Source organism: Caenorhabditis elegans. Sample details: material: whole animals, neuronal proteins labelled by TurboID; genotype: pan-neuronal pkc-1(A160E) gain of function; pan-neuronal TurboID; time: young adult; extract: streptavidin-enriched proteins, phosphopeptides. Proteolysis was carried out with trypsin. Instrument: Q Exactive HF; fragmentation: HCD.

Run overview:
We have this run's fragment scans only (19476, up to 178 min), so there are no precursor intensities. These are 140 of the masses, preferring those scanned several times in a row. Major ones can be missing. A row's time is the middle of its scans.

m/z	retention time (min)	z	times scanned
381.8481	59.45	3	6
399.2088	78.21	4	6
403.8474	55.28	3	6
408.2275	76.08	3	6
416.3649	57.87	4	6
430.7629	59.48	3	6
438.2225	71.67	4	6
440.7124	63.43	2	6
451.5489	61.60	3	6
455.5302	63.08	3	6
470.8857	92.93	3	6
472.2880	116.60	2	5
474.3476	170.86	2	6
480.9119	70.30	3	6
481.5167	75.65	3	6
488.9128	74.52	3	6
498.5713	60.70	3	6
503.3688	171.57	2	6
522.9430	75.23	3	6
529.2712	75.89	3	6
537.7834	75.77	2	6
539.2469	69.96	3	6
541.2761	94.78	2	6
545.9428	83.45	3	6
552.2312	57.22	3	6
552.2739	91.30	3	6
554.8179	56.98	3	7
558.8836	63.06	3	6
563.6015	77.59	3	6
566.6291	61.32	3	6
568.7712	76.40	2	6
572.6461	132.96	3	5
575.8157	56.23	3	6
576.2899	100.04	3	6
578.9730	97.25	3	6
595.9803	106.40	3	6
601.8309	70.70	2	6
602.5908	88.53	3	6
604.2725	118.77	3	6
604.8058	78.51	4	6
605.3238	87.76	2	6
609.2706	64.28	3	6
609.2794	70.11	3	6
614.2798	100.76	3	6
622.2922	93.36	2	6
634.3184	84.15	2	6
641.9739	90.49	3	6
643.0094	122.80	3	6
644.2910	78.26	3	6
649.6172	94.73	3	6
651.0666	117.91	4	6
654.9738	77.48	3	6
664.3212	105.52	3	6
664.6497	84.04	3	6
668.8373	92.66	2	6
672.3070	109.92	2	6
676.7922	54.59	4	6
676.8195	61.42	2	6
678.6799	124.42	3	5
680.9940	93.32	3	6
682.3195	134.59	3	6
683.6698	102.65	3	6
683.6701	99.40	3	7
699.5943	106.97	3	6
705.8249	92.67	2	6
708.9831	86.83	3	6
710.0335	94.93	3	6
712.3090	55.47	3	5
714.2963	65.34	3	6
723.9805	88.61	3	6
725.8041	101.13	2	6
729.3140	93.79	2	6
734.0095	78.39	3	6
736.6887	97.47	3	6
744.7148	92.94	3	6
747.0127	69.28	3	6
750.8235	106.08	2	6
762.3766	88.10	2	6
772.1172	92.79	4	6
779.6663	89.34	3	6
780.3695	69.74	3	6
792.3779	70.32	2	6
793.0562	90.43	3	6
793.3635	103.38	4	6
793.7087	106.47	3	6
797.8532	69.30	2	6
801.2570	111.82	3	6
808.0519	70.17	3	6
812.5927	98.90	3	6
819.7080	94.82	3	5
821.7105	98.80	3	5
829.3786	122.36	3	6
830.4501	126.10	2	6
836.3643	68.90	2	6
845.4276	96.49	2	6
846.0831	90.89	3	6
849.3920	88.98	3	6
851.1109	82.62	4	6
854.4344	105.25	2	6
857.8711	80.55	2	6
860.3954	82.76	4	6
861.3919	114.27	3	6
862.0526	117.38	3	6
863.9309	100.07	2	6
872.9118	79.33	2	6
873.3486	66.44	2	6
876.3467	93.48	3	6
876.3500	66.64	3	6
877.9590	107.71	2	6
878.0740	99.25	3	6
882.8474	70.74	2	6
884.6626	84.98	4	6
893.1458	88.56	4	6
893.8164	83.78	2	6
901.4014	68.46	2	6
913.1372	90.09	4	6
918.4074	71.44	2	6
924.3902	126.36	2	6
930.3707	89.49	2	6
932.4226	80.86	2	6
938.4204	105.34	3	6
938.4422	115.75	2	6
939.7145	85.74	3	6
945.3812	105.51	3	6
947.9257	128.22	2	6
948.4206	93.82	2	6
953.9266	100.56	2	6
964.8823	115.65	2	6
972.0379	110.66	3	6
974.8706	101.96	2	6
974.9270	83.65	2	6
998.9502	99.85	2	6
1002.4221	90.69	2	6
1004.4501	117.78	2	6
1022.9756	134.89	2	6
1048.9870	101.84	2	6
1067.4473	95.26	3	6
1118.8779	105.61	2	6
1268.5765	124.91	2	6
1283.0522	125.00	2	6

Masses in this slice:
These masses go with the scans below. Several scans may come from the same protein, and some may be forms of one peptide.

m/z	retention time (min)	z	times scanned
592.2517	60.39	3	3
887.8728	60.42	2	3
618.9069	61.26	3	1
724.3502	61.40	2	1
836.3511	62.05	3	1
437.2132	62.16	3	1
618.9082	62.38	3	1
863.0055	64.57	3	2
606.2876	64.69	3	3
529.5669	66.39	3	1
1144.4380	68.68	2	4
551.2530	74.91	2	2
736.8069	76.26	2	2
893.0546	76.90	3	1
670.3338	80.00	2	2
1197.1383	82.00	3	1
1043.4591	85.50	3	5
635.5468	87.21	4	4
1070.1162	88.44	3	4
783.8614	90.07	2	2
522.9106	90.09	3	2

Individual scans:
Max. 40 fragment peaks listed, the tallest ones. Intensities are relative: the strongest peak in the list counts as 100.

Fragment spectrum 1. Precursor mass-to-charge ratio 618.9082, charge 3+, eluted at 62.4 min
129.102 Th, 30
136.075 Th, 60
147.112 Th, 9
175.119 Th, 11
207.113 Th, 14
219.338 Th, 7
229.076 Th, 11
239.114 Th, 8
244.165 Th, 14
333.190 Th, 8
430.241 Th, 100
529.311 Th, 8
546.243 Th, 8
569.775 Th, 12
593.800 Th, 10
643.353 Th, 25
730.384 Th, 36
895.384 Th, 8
Assigned peaks:
175.119: y1 +R
333.190: y3 +AS
430.241: y4 +P
529.311: y5 +V
643.353: y6 +N
730.384: y7 +S
239.114: b2 +TH
207.113: y4-17^2
136.075: immonium Y
ID: THS[+79.9663]S[+79.9663]SNTSYSNVPASR 0.10 / THS[+79.9663]SSNTS[+79.9663]YSNVPASR 0.10 / THS[+79.9663]SS[+79.9663]NTSYSNVPASR 0.10 / THSS[+79.9663]S[+79.9663]NTSYSNVPASR 0.05
Protein: Intermediate filament protein ifc-2 (ifc-2, Q21067), if the peptide is right

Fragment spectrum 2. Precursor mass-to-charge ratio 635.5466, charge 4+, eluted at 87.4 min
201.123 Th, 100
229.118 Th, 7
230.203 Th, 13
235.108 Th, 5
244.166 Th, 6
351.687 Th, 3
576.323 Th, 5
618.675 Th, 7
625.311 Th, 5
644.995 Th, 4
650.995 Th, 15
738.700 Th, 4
Assigned peaks:
244.166: y2 +PK
201.123: b2 +IS
ID: ISVTHFHPMWPPT[+79.9663]DPAIQC[+57.0215]PK 0.30 / ISVT[+79.9663]HFHPMWPPTDPAIQC[+57.0215]PK 0.25
Protein: Acyltransferase 3 domain-containing protein (oac-46, Q94056), if the peptide is right

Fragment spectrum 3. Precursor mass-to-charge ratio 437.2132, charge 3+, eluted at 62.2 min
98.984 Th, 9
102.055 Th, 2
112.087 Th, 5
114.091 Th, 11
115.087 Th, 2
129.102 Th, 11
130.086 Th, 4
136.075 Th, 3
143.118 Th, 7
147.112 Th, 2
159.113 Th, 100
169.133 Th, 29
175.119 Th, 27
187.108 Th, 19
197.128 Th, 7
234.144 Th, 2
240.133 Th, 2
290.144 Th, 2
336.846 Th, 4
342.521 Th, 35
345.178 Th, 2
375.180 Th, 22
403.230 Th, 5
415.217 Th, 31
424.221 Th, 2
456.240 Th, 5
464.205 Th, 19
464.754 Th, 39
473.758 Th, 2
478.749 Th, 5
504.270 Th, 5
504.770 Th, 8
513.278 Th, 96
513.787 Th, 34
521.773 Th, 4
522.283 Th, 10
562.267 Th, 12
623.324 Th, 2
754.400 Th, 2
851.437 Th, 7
Assigned peaks:
175.119: y1 +R
290.144: y2 +D
403.230: y3 +L
464.205: y7^2
562.267: y9^2 +PV
375.180: y9^3
187.108: b2 +SV
415.217: y7-98^2
464.754: y8-98^2
513.278: y9-98^2
159.113: a2
169.133: int VP-28
197.128: int VP
112.087: immonium R-17
ID: SVPVSRNS[+79.9663]LDR 0.50 / SVPVS[+79.9663]RNSLDR 0.45
Protein: MIF4G domain-containing protein (ifg-1, A0A486WX07)

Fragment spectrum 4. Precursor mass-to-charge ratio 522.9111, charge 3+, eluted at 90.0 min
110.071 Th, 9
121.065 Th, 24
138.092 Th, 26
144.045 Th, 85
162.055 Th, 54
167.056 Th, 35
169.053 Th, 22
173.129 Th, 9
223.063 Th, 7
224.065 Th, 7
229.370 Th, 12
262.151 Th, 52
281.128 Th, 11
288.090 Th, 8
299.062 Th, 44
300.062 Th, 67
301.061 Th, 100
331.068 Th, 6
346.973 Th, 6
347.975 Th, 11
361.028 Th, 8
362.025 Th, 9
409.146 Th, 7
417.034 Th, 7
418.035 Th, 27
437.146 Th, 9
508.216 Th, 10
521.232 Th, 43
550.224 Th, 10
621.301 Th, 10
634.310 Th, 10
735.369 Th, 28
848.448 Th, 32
Assigned peaks:
262.151: y2 +SR
521.232: y5 +GSD
634.310: y6 +L
735.369: y7 +T
848.448: y8 +L
508.216: b5-98
621.301: b6-98
110.071: immonium H
ID: VS[+79.9663]DSHLLTLGSDSR 0.50 / VSDS[+79.9663]HLLTLGSDSR 0.35
Protein: SH2 domain-containing protein (CELE_F32B6.4, O45432)

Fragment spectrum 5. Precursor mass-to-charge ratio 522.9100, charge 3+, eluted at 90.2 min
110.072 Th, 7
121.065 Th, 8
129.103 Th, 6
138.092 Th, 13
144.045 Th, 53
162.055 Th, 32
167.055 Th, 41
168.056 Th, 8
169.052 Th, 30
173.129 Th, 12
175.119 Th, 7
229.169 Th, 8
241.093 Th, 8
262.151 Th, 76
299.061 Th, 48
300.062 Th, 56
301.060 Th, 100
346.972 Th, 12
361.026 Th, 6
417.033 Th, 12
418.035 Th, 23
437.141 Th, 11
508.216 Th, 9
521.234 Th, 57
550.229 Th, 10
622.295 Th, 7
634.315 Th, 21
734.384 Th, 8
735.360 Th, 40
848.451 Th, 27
Assigned peaks:
175.119: y1 +R
262.151: y2 +S
521.234: y5 +GSD
634.315: y6 +L
735.360: y7 +T
848.451: y8 +L
508.216: b5-98
734.384: b7-98
110.072: immonium H
ID: VS[+79.9663]DSHLLTLGSDSR 0.55 / VSDS[+79.9663]HLLTLGSDSR 0.40
Protein: SH2 domain-containing protein (CELE_F32B6.4, O45432)

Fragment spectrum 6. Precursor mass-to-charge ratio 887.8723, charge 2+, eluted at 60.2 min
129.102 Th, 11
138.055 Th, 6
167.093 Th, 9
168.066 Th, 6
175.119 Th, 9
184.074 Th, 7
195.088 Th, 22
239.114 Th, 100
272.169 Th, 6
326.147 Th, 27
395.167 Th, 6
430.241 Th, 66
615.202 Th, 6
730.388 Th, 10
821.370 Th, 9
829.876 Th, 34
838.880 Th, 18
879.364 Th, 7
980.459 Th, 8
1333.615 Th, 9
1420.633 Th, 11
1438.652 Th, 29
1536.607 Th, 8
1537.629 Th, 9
Assigned peaks:
175.119: y1 +R
430.241: y4 +PAS
730.388: y7 +SNV
239.114: b2 +TH
326.147: b3 +S
1438.652: y14-98
395.167: b4-98
615.202: b11-17^2
838.880: parent-98^2
879.364: parent-17^2
ID: THSS[+79.9663]SNTSYSNVPASR 0.25 / THSSSNTS[+79.9663]YSNVPASR 0.25 / THSSSNT[+79.9663]SYSNVPASR 0.20 / THSSS[+79.9663]NTSYSNVPASR 0.15
Protein: Intermediate filament protein ifc-2 (ifc-2, Q21067)

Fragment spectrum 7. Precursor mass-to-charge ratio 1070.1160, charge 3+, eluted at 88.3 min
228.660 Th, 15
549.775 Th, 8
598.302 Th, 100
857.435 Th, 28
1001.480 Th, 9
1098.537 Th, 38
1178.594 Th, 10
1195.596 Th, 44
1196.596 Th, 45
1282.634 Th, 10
Assigned peaks: no ion series assigned
ID: no peptide assigned

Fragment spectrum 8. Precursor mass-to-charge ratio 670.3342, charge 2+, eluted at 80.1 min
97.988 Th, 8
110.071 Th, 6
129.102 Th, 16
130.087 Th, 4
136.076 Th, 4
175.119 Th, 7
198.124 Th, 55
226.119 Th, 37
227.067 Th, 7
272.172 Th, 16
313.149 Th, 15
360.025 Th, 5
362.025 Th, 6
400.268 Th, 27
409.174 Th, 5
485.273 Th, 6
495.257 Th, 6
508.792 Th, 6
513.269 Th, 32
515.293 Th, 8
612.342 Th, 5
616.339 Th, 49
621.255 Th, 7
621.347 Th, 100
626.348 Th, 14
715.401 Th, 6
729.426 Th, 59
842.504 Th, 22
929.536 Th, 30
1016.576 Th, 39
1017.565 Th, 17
Assigned peaks:
175.119: y1 +R
272.172: y2 +P
400.268: y3 +K
515.293: y4 +D
616.339: y5 +T
729.426: y6 +I
842.504: y7 +L
929.536: y8 +S
1016.576: y9 +S
508.792: y9^2
226.119: b3-98
313.149: b4-98
513.269: b6-98
626.348: b7-98
621.347: parent-98^2
ID: GS[+79.9663]VSSLITDKPR 0.98
Protein: Intermediate filament protein ifc-2 (ifc-2, Q21067)

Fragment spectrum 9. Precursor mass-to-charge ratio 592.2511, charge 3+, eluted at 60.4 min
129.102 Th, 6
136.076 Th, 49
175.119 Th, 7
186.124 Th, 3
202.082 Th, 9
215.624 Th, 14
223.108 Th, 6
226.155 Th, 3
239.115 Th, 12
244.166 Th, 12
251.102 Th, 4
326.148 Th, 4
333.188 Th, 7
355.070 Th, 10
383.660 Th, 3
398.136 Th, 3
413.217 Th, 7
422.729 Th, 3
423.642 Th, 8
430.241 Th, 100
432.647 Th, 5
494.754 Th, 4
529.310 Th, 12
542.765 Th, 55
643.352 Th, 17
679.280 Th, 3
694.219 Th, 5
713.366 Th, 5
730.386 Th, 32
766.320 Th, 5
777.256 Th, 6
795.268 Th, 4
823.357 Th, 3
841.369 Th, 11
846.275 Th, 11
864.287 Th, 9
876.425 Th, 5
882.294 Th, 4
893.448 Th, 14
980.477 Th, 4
Assigned peaks:
175.119: y1 +R
333.188: y3 +AS
430.241: y4 +P
215.624: y4^2
529.310: y5 +V
643.352: y6 +N
730.386: y7 +S
893.448: y8 +Y
980.477: y9 +S
239.115: b2 +TH
326.148: b3 +S
694.219: b6 +S[+79.9663]SN
795.268: b7 +T
398.136: b7^2
882.294: b8 +S
413.217: y4-17
876.425: y8-17
777.256: b7-18
864.287: b8-18
432.647: b8-18^2
202.082: int SN
223.108: int SY-28
251.102: int SY
136.076: immonium Y
ID: THSS[+79.9663]SNTSYSNVPASR 0.60 / THSSS[+79.9663]NTSYSNVPASR 0.35 / THS[+79.9663]SSNTSYSNVPASR 0.05
Protein: Intermediate filament protein ifc-2 (ifc-2, Q21067)

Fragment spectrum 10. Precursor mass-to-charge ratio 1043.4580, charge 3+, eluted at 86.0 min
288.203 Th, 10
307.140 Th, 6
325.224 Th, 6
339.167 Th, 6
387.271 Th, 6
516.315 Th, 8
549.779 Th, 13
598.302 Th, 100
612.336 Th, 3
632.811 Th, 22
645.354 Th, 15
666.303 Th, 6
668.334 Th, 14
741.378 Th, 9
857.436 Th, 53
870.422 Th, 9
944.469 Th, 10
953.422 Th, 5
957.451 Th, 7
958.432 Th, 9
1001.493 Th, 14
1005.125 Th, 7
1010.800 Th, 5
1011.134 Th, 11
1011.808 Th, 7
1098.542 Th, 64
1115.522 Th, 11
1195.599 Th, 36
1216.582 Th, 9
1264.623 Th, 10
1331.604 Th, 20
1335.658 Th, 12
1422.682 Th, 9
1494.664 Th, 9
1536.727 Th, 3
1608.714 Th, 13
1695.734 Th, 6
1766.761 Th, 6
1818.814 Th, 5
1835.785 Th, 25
Assigned peaks:
288.203: y2 +LR
387.271: y3 +V
516.315: y4 +E
645.354: y5 +E
857.436: y7 +PD
944.469: y8 +S
1001.493: y9 +G
1098.542: y10 +P
549.779: y10^2
1195.599: y11 +P
598.302: y11^2
325.224: b3 +KPV
612.336: b6 +ESA
741.378: b7 +E
870.422: b8 +E
957.451: b9 +S
1115.522: b11 +SA
1216.582: b12 +T
1331.604: b13 +D
666.303: b13^2
1494.664: b14 +Y
1608.714: b15 +N
1695.734: b16 +S
1766.761: b17 +A
1264.623: y12-98
632.811: y12-98^2
1335.658: y13-98
668.334: y13-98^2
1422.682: y14-98
1536.727: y15-98
958.432: y18-98^2
1835.785: b18-98
1010.800: parent-98^3
339.167: int PPGS
1011.134: parent-98^3 13C
ID: KPVESAEESSATDYNSAS[+79.9663]PPGSPDEEVLR 0.99
Protein: SRP54-type proteins GTP-binding domain-containing protein (CELE_F38A1.8, G4RYA5)

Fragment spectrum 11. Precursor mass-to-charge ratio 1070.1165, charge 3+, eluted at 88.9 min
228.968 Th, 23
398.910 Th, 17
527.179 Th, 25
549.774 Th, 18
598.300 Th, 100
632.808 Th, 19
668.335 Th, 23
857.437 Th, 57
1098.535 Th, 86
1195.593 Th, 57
Assigned peaks:
857.437: y7
1098.535: y10 +PGS
549.774: y10^2
1195.593: y11 +P
598.300: y11^2
632.808: y12-98^2
668.335: y13-98^2
ID: KPVES[+79.9663]AEESSATDYNSAS[+79.9663]PPGSPDEEVLR 0.10 / KPVESAEES[+79.9663]SATDYNSAS[+79.9663]PPGSPDEEVLR 0.10 / KPVESAEESS[+79.9663]ATDYNSAS[+79.9663]PPGSPDEEVLR 0.10 / KPVESAEESSATDYNS[+79.9663]AS[+79.9663]PPGSPDEEVLR 0.05
Protein: SRP54-type proteins GTP-binding domain-containing protein (CELE_F38A1.8, G4RYA5), if the peptide is right

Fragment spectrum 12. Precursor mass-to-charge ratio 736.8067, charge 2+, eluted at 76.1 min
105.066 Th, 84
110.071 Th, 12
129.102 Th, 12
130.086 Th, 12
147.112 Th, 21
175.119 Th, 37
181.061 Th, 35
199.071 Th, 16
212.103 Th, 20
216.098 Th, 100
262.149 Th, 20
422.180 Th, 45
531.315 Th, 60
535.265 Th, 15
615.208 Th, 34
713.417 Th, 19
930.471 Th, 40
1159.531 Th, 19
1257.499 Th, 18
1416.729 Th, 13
Assigned peaks: no ion series assigned
ID: none found

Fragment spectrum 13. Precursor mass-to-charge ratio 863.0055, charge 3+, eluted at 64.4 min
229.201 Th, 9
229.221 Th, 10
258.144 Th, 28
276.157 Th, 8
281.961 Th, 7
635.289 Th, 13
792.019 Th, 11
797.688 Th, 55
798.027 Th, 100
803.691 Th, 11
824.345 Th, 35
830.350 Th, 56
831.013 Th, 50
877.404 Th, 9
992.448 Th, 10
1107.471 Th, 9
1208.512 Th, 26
Assigned peaks:
276.157: y2 +EK
635.289: y5 +TEE
877.404: y7 +EL
992.448: y8 +D
1107.471: y9 +D
1208.512: y10 +T
258.144: y2-18
830.350: parent-98^3
ID: RSTS[+79.9663]QNS[+79.9663]NTDKTDDELTEEEK 0.15 / RS[+79.9663]TSQNS[+79.9663]NTDKTDDELTEEEK 0.15 / RS[+79.9663]TS[+79.9663]QNSNTDKTDDELTEEEK 0.10 / RSTS[+79.9663]QNSNT[+79.9663]DKTDDELTEEEK 0.10
Protein: MIF4G domain-containing protein (ifg-1, A0A486WX07), if the peptide is right

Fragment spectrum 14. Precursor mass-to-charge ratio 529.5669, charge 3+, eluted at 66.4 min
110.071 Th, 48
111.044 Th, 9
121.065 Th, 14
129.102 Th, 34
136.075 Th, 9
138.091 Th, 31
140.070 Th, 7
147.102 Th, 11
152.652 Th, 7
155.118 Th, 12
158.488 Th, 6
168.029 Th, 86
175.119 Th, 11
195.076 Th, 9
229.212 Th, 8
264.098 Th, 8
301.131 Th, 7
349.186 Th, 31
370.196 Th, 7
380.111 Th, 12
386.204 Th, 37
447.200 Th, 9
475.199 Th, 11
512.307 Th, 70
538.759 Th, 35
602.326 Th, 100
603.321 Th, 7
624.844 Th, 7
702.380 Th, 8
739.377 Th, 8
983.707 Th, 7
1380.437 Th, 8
Assigned peaks:
175.119: y1 +R
602.326: y5
739.377: y6 +H
370.196: y6^2
538.759: y9^2 +SSY
110.071: immonium H
136.075: immonium Y
ID: ETS[+79.9663]ISSYHPTTQR 0.50 / ET[+79.9663]SISSYHPTTQR 0.30
Protein: SHSP domain-containing protein (CELE_ZK1128.7, G5EF99), if the peptide is right

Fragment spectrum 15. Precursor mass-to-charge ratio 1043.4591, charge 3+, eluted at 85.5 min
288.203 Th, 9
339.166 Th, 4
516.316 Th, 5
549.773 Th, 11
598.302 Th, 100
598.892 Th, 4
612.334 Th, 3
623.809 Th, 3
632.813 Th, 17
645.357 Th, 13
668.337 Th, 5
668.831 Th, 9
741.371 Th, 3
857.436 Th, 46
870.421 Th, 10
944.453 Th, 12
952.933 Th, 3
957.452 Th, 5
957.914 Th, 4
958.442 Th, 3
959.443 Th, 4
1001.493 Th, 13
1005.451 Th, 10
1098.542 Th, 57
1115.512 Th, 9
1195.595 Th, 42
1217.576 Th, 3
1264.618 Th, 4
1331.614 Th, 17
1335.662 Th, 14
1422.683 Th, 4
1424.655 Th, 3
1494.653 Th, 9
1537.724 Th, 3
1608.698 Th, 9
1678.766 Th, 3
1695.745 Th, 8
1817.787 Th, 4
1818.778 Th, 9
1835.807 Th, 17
Same precursor as scan 10. Recurring here: scan 10's y4, y5, y7, y9, y10, y10^2, y11 and y11^2.
Assigned peaks:
288.203: y2 +LR
516.316: y4 +EV
645.357: y5 +E
857.436: y7 +PD
1001.493: y9 +GS
1098.542: y10 +P
549.773: y10^2
1195.595: y11 +P
598.302: y11^2
612.334: b6
741.371: b7 +E
870.421: b8 +E
957.452: b9 +S
1115.512: b11 +SA
1331.614: b13 +TD
1494.653: b14 +Y
1608.698: b15 +N
1695.745: b16 +S
1264.618: y12-98
632.813: y12-98^2
1335.662: y13-98
668.337: y13-98^2
1422.683: y14-98
958.442: y18-98^2
1835.807: b18-98
339.166: int PPGS
ID: KPVESAEESSATDYNSAS[+79.9663]PPGSPDEEVLR 0.99
Protein: SRP54-type proteins GTP-binding domain-containing protein (CELE_F38A1.8, G4RYA5)

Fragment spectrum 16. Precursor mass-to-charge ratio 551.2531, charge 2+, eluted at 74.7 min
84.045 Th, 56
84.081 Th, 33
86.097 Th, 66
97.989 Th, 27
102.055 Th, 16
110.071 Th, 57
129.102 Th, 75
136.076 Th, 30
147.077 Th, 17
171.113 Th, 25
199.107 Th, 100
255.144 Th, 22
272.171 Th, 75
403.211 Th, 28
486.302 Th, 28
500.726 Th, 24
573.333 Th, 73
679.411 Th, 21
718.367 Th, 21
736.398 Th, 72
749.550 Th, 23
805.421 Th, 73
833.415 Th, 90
Assigned peaks:
272.171: y2 +PR
486.302: y4 +TI
573.333: y5 +S
736.398: y6 +Y
500.726: y8^2 +PS[+79.9663]
199.107: b2 +TP
255.144: y2-17
805.421: y7-98
403.211: y7-98^2
171.113: a2
86.097: immonium L/I
136.076: immonium Y
ID: TPS[+79.9663]YSTIPR 0.99
Protein: ZZ-type domain-containing protein (sqst-2, Q9N3Z0)

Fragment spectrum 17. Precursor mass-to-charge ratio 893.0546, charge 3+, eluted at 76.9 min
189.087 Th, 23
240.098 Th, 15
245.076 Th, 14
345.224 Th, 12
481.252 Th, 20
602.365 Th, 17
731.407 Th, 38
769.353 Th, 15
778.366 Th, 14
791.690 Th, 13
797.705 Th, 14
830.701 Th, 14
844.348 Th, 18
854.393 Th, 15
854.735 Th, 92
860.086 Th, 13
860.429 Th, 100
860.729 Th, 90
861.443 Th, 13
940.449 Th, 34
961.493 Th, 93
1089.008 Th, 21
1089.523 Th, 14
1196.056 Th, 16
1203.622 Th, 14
Assigned peaks:
345.224: y3 +AVR
602.365: y5 +EK
731.407: y6 +E
961.493: y8 +TE
481.252: y8^2
1203.622: y10 +EL
189.087: b2 +ST
1196.056: y21-98^2
ID: STSQNS[+79.9663]NTDKTDDELTEEEKAVR 0.30 / STS[+79.9663]QNSNTDKTDDELTEEEKAVR 0.25 / STSQNSNTDKT[+79.9663]DDELTEEEKAVR 0.15 / STSQNSNT[+79.9663]DKTDDELTEEEKAVR 0.15
Protein: MIF4G domain-containing protein (ifg-1, A0A486WX07)

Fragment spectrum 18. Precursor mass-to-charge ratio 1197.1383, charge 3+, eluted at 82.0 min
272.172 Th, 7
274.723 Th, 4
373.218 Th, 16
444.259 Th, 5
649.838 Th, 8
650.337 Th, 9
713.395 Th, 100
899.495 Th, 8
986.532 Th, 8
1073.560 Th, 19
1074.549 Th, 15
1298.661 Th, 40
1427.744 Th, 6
Assigned peaks:
272.172: y2 +PR
373.218: y3 +T
444.259: y4 +A
713.395: y7 +PTA
899.495: y9 +SV
986.532: y10 +S
1073.560: y11 +S
1298.661: y13 +PQ
649.838: y13^2
650.337: y13^2 13C
ID: IDGDDDEDQSDNEDMATS[+79.9663]EEPQSSSVPTAATPR 0.35 / IDGDDDEDQS[+79.9663]DNEDMATSEEPQSSSVPTAATPR 0.30 / IDGDDDEDQSDNEDMAT[+79.9663]SEEPQSSSVPTAATPR 0.20
Protein: DNA replication licensing factor MCM3 (mcm-3, Q9XVR7)

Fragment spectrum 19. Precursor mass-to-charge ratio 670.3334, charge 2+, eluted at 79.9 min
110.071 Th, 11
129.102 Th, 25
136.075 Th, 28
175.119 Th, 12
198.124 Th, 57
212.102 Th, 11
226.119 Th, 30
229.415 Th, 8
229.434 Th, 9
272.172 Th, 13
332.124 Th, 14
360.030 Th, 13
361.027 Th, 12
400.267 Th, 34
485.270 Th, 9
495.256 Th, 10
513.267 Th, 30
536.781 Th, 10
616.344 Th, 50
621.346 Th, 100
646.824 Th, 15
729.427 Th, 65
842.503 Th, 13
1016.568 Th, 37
Same precursor as scan 8 and at about the same time. Recurring here: scan 8's y1, y2, y3, y5, y6, y7 and y9.
Assigned peaks:
175.119: y1 +R
272.172: y2 +P
400.267: y3 +K
616.344: y5 +TD
729.427: y6 +I
842.503: y7 +L
1016.568: y9 +SS
226.119: b3-98
513.267: b6-98
621.346: parent-98^2
ID: GS[+79.9663]VSSLITDKPR 0.90
Protein: Intermediate filament protein ifc-2 (ifc-2, Q21067)

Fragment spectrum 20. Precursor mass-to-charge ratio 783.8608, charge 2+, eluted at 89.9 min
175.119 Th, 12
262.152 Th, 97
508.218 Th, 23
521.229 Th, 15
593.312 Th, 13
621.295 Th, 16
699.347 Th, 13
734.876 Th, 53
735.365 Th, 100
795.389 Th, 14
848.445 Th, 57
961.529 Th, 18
Assigned peaks:
175.119: y1 +R
262.152: y2 +S
521.229: y5 +GSD
735.365: y7 +TL
848.445: y8 +L
961.529: y9 +L
593.312: y11^2 +SH
508.218: b5-98
621.295: b6-98
734.876: parent-98^2
ID: VS[+79.9663]DSHLLTLGSDSR 0.75 / VSDS[+79.9663]HLLTLGSDSR 0.25
Protein: SH2 domain-containing protein (CELE_F32B6.4, O45432)

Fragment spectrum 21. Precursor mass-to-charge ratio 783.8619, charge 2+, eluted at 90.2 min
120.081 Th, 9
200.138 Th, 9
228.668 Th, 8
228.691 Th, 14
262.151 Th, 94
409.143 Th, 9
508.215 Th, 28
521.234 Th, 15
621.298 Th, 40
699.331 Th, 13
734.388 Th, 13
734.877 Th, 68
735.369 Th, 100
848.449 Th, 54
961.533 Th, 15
Assigned peaks:
262.151: y2 +SR
521.234: y5 +GSD
735.369: y7 +TL
848.449: y8 +L
961.533: y9 +L
508.215: b5-98
621.298: b6-98
734.388: b7-98
734.877: parent-98^2
ID: VSDS[+79.9663]HLLTLGSDSR 0.45 / VS[+79.9663]DSHLLTLGSDSR 0.40
Protein: SH2 domain-containing protein (CELE_F32B6.4, O45432)

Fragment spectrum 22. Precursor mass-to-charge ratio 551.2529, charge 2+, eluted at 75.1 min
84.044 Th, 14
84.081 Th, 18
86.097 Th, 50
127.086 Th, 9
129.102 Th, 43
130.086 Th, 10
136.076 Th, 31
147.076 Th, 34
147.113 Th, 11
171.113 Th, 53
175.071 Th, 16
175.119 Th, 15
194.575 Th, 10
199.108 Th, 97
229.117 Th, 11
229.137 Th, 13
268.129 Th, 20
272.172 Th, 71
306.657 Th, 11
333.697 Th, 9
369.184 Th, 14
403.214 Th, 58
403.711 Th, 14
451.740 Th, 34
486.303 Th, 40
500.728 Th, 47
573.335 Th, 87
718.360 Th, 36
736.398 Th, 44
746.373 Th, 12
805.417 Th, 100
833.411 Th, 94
The same precursor as scan 16 and at about the same time. The peaks in common include scan 16's b2, y2, y4, y5, y6 and y8^2.
Assigned peaks:
175.119: y1 +R
272.172: y2 +P
486.303: y4 +TI
573.335: y5 +S
736.398: y6 +Y
500.728: y8^2 +PS[+79.9663]
199.108: b2 +TP
805.417: y7-98
403.214: y7-98^2
451.740: y8-98^2
268.129: b3-98
171.113: a2
86.097: immonium L/I
136.076: immonium Y
ID: TPS[+79.9663]YSTIPR 0.99
Protein: ZZ-type domain-containing protein (sqst-2, Q9N3Z0)

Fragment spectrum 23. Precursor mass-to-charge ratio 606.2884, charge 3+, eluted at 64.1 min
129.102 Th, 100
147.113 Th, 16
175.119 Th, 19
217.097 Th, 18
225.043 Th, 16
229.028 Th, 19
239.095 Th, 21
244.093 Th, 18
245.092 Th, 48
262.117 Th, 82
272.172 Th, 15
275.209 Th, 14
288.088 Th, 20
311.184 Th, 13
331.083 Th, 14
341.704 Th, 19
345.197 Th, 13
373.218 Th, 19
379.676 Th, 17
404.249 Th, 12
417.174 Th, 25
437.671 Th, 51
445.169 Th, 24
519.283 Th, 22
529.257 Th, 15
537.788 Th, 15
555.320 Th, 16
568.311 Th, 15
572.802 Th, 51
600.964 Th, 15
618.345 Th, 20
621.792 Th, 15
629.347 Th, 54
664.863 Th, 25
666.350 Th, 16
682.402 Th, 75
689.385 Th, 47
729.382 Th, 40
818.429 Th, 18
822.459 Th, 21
Assigned peaks:
175.119: y1 +R
272.172: y2 +P
682.402: y6
341.704: y6^2
529.257: y9^2 +HAS[+79.9663]
621.792: y11^2 +AN
262.117: b2 +FN
822.459: y8-98
572.802: y11-98^2
629.347: y12-98^2
664.863: y13-98^2
729.382: y14-98^2
245.092: b2-17
445.169: b4-17
244.093: int NE
ID: FNEALANHAS[+79.9663]PGQKPR 0.99
Protein: SRP54-type proteins GTP-binding domain-containing protein (CELE_F38A1.8, G4RYA5)

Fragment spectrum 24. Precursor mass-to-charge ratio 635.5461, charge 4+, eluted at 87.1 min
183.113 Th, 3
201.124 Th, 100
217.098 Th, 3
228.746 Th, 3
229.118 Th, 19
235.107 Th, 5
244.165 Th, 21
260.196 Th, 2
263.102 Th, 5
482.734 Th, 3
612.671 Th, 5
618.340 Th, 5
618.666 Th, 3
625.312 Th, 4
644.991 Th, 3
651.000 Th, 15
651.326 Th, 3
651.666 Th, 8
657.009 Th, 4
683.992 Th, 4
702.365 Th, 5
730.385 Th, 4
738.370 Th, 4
Assigned peaks:
244.165: y2 +PK
201.124: b2 +IS
183.113: b2-18
ID: ISVTHFHPMWPPT[+79.9663]DPAIQC[+57.0215]PK 0.40 / ISVT[+79.9663]HFHPMWPPTDPAIQC[+57.0215]PK 0.15 / IS[+79.9663]VTHFHPMWPPTDPAIQC[+57.0215]PK 0.05
Protein: Acyltransferase 3 domain-containing protein (oac-46, Q94056), if the peptide is right

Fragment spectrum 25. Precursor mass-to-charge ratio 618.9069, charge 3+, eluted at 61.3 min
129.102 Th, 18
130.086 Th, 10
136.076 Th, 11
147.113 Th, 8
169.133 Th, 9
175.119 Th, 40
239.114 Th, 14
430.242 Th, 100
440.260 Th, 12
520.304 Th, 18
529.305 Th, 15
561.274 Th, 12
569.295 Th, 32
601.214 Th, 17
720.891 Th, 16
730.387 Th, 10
Assigned peaks:
175.119: y1 +R
430.242: y4 +PAS
529.305: y5 +V
730.387: y7 +SN
239.114: b2 +TH
136.076: immonium Y
ID: THS[+79.9663]SSNTS[+79.9663]YSNVPASR 0.10 / THSSS[+79.9663]NTS[+79.9663]YSNVPASR 0.05 / THSS[+79.9663]SNTS[+79.9663]YSNVPASR 0.05 / THS[+79.9663]SS[+79.9663]NTSYSNVPASR 0.05
Protein: Intermediate filament protein ifc-2 (ifc-2, Q21067), if the peptide is right

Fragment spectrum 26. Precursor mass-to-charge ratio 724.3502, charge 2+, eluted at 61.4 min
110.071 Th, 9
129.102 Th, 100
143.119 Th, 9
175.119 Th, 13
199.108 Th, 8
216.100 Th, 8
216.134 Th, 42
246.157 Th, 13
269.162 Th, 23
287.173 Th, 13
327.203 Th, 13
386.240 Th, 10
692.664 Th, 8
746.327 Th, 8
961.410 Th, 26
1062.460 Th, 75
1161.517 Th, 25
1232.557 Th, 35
Assigned peaks:
175.119: y1 +R
746.327: y5
961.410: y7 +NT
1062.460: y8 +T
1161.517: y9 +V
1232.557: y10 +A
216.134: b2 +SK
287.173: b3 +A
386.240: b4 +V
199.108: b2-17
269.162: b3-18
216.100: int TN
ID: SKAVTNTY[+79.9663]LQSR 0.99
Protein: Homeodomain-interacting protein kinase 1 (hpk-1, Q8MQ70)

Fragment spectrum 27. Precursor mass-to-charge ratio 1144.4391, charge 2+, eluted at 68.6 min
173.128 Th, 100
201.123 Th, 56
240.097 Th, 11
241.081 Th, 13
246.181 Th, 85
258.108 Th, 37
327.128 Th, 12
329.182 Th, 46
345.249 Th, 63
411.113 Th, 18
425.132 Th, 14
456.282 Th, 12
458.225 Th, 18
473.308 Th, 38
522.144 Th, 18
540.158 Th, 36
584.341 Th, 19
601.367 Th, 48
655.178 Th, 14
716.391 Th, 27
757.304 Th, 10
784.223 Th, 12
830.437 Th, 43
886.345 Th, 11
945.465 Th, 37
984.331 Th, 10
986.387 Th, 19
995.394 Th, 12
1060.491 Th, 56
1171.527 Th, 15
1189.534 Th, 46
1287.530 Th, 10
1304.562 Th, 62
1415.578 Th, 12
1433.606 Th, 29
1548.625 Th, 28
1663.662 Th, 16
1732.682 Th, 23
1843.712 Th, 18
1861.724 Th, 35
Assigned peaks:
246.181: y2 +VK
345.249: y3 +V
473.308: y4 +Q
601.367: y5 +Q
716.391: y6 +D
830.437: y7 +N
945.465: y8 +D
1060.491: y9 +D
1189.534: y10 +E
1304.562: y11 +D
1433.606: y12 +E
1548.625: y13 +D
1663.662: y14 +D
201.123: b2 +SL
329.182: b3 +Q
458.225: b4 +E
456.282: y4-17
584.341: y5-17
1171.527: y10-18
1287.530: y11-17
1732.682: y15-98
1861.724: y16-98
995.394: y17-98^2
757.304: b7-98
886.345: b8-98
173.128: a2
240.097: int QE-18
258.108: int QE
ID: SLQES[+79.9663]DDEDEDDNDQQVVK 0.99
Protein: SRP54-type proteins GTP-binding domain-containing protein (CELE_F38A1.8, G4RYA5)

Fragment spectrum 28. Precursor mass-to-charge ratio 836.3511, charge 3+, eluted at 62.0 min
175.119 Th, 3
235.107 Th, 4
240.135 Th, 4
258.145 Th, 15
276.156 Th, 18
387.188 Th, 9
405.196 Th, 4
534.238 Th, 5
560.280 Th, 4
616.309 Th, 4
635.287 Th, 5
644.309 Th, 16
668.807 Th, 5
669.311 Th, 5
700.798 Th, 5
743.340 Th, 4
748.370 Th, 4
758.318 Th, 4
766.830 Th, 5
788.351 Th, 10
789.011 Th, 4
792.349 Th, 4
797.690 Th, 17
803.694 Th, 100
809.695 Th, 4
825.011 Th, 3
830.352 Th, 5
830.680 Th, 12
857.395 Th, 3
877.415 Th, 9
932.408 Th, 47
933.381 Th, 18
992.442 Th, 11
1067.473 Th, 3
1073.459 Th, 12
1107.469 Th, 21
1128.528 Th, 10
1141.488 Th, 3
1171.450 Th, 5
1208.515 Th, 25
Assigned peaks:
276.156: y2 +EK
405.196: y3 +E
534.238: y4 +E
635.287: y5 +T
748.370: y6 +L
877.415: y7 +E
992.442: y8 +D
1107.469: y9 +D
1208.515: y10 +T
668.807: y11^2 +K
560.280: b5
1171.450: b10
700.798: b12^2 +KT
758.318: b13^2 +D
258.145: y2-18
387.188: y3-18
743.340: b7-98
857.395: b8-98
1073.459: b10-98
766.830: b14-98^2
1067.473: b19-98^2
803.694: parent-98^3
830.352: parent-18^3
830.680: parent-17^3
669.311: y11^2 13C
ID: RSTSQNS[+79.9663]NTDKTDDELTEEEK 0.80 / RSTSQNSNT[+79.9663]DKTDDELTEEEK 0.05 / RSTS[+79.9663]QNSNTDKTDDELTEEEK 0.05 / RS[+79.9663]TSQNSNTDKTDDELTEEEK 0.05
Protein: MIF4G domain-containing protein (ifg-1, A0A486WX07)

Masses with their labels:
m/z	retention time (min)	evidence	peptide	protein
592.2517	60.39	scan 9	THSS[+79.9663]SNTSYSNVPASR (site uncertain)	ifc-2
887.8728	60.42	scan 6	THSS[+79.9663]SNTSYSNVPASR (site uncertain)	ifc-2
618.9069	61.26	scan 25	THS[+79.9663]SSNTS[+79.9663]YSNVPASR (only a guess)	ifc-2, if the peptide is right
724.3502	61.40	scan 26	SKAVTNTY[+79.9663]LQSR	hpk-1
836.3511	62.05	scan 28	RSTSQNS[+79.9663]NTDKTDDELTEEEK (site uncertain)	ifg-1
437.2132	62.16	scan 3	SVPVSRNS[+79.9663]LDR (site uncertain)	ifg-1
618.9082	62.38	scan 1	THS[+79.9663]S[+79.9663]SNTSYSNVPASR (only a guess)	ifc-2, if the peptide is right
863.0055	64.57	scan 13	RSTS[+79.9663]QNS[+79.9663]NTDKTDDELTEEEK (only a guess)	ifg-1, if the peptide is right
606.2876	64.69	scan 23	FNEALANHAS[+79.9663]PGQKPR	SRP54-type proteins GTP-binding domain-containing protein (G4RYA5)
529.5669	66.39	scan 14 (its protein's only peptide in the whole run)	ETS[+79.9663]ISSYHPTTQR (only a guess)	SHSP domain-containing protein (G5EF99), if the peptide is right (rests on one peptide)
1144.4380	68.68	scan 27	SLQES[+79.9663]DDEDEDDNDQQVVK	SRP54-type proteins GTP-binding domain-containing protein (G4RYA5)
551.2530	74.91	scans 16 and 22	TPS[+79.9663]YSTIPR	sqst-2
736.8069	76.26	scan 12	unlabelled	-
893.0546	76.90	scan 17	STSQNS[+79.9663]NTDKTDDELTEEEKAVR (site uncertain)	ifg-1
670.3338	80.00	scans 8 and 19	GS[+79.9663]VSSLITDKPR	ifc-2
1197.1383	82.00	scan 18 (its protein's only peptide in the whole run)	IDGDDDEDQSDNEDMATS[+79.9663]EEPQSSSVPTAATPR (site uncertain)	mcm-3 (rests on one peptide)
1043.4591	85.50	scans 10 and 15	KPVESAEESSATDYNSAS[+79.9663]PPGSPDEEVLR	SRP54-type proteins GTP-binding domain-containing protein (G4RYA5)
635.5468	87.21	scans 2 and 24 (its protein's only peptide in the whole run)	ISVTHFHPMWPPT[+79.9663]DPAIQC[+57.0215]PK (only a guess)	oac-46, if the peptide is right (rests on one peptide)
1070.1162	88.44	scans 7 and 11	KPVES[+79.9663]AEESSATDYNSAS[+79.9663]PPGSPDEEVLR (only a guess)	SRP54-type proteins GTP-binding domain-containing protein (G4RYA5), if the peptide is right
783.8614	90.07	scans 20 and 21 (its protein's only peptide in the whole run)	VS[+79.9663]DSHLLTLGSDSR (site uncertain)	SH2 domain-containing protein (O45432) (rests on one peptide)
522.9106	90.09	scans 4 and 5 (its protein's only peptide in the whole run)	VS[+79.9663]DSHLLTLGSDSR (site uncertain)	SH2 domain-containing protein (O45432) (rests on one peptide)

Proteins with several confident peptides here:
- Scans 3, 17 and 28: 3 peptides of MIF4G domain-containing protein (ifg-1, A0A486WX07). These scans cover residues 808-818 and 923-946 of its 1160 residues. Scan 13 may belong here too.
- Scans 6, 8, 9 and 19: 2 peptides of Intermediate filament protein ifc-2 (ifc-2, Q21067). These scans cover residues 430-445 and 486-497 of its 622 residues. Scans 1 and 25 may belong here too.
- Scans 10, 15, 23 and 27: 3 peptides of SRP54-type proteins GTP-binding domain-containing protein (CELE_F38A1.8, G4RYA5). These scans cover residues 180-208, 291-309 and 553-568 of its 625 residues. Scan 11 may belong here too.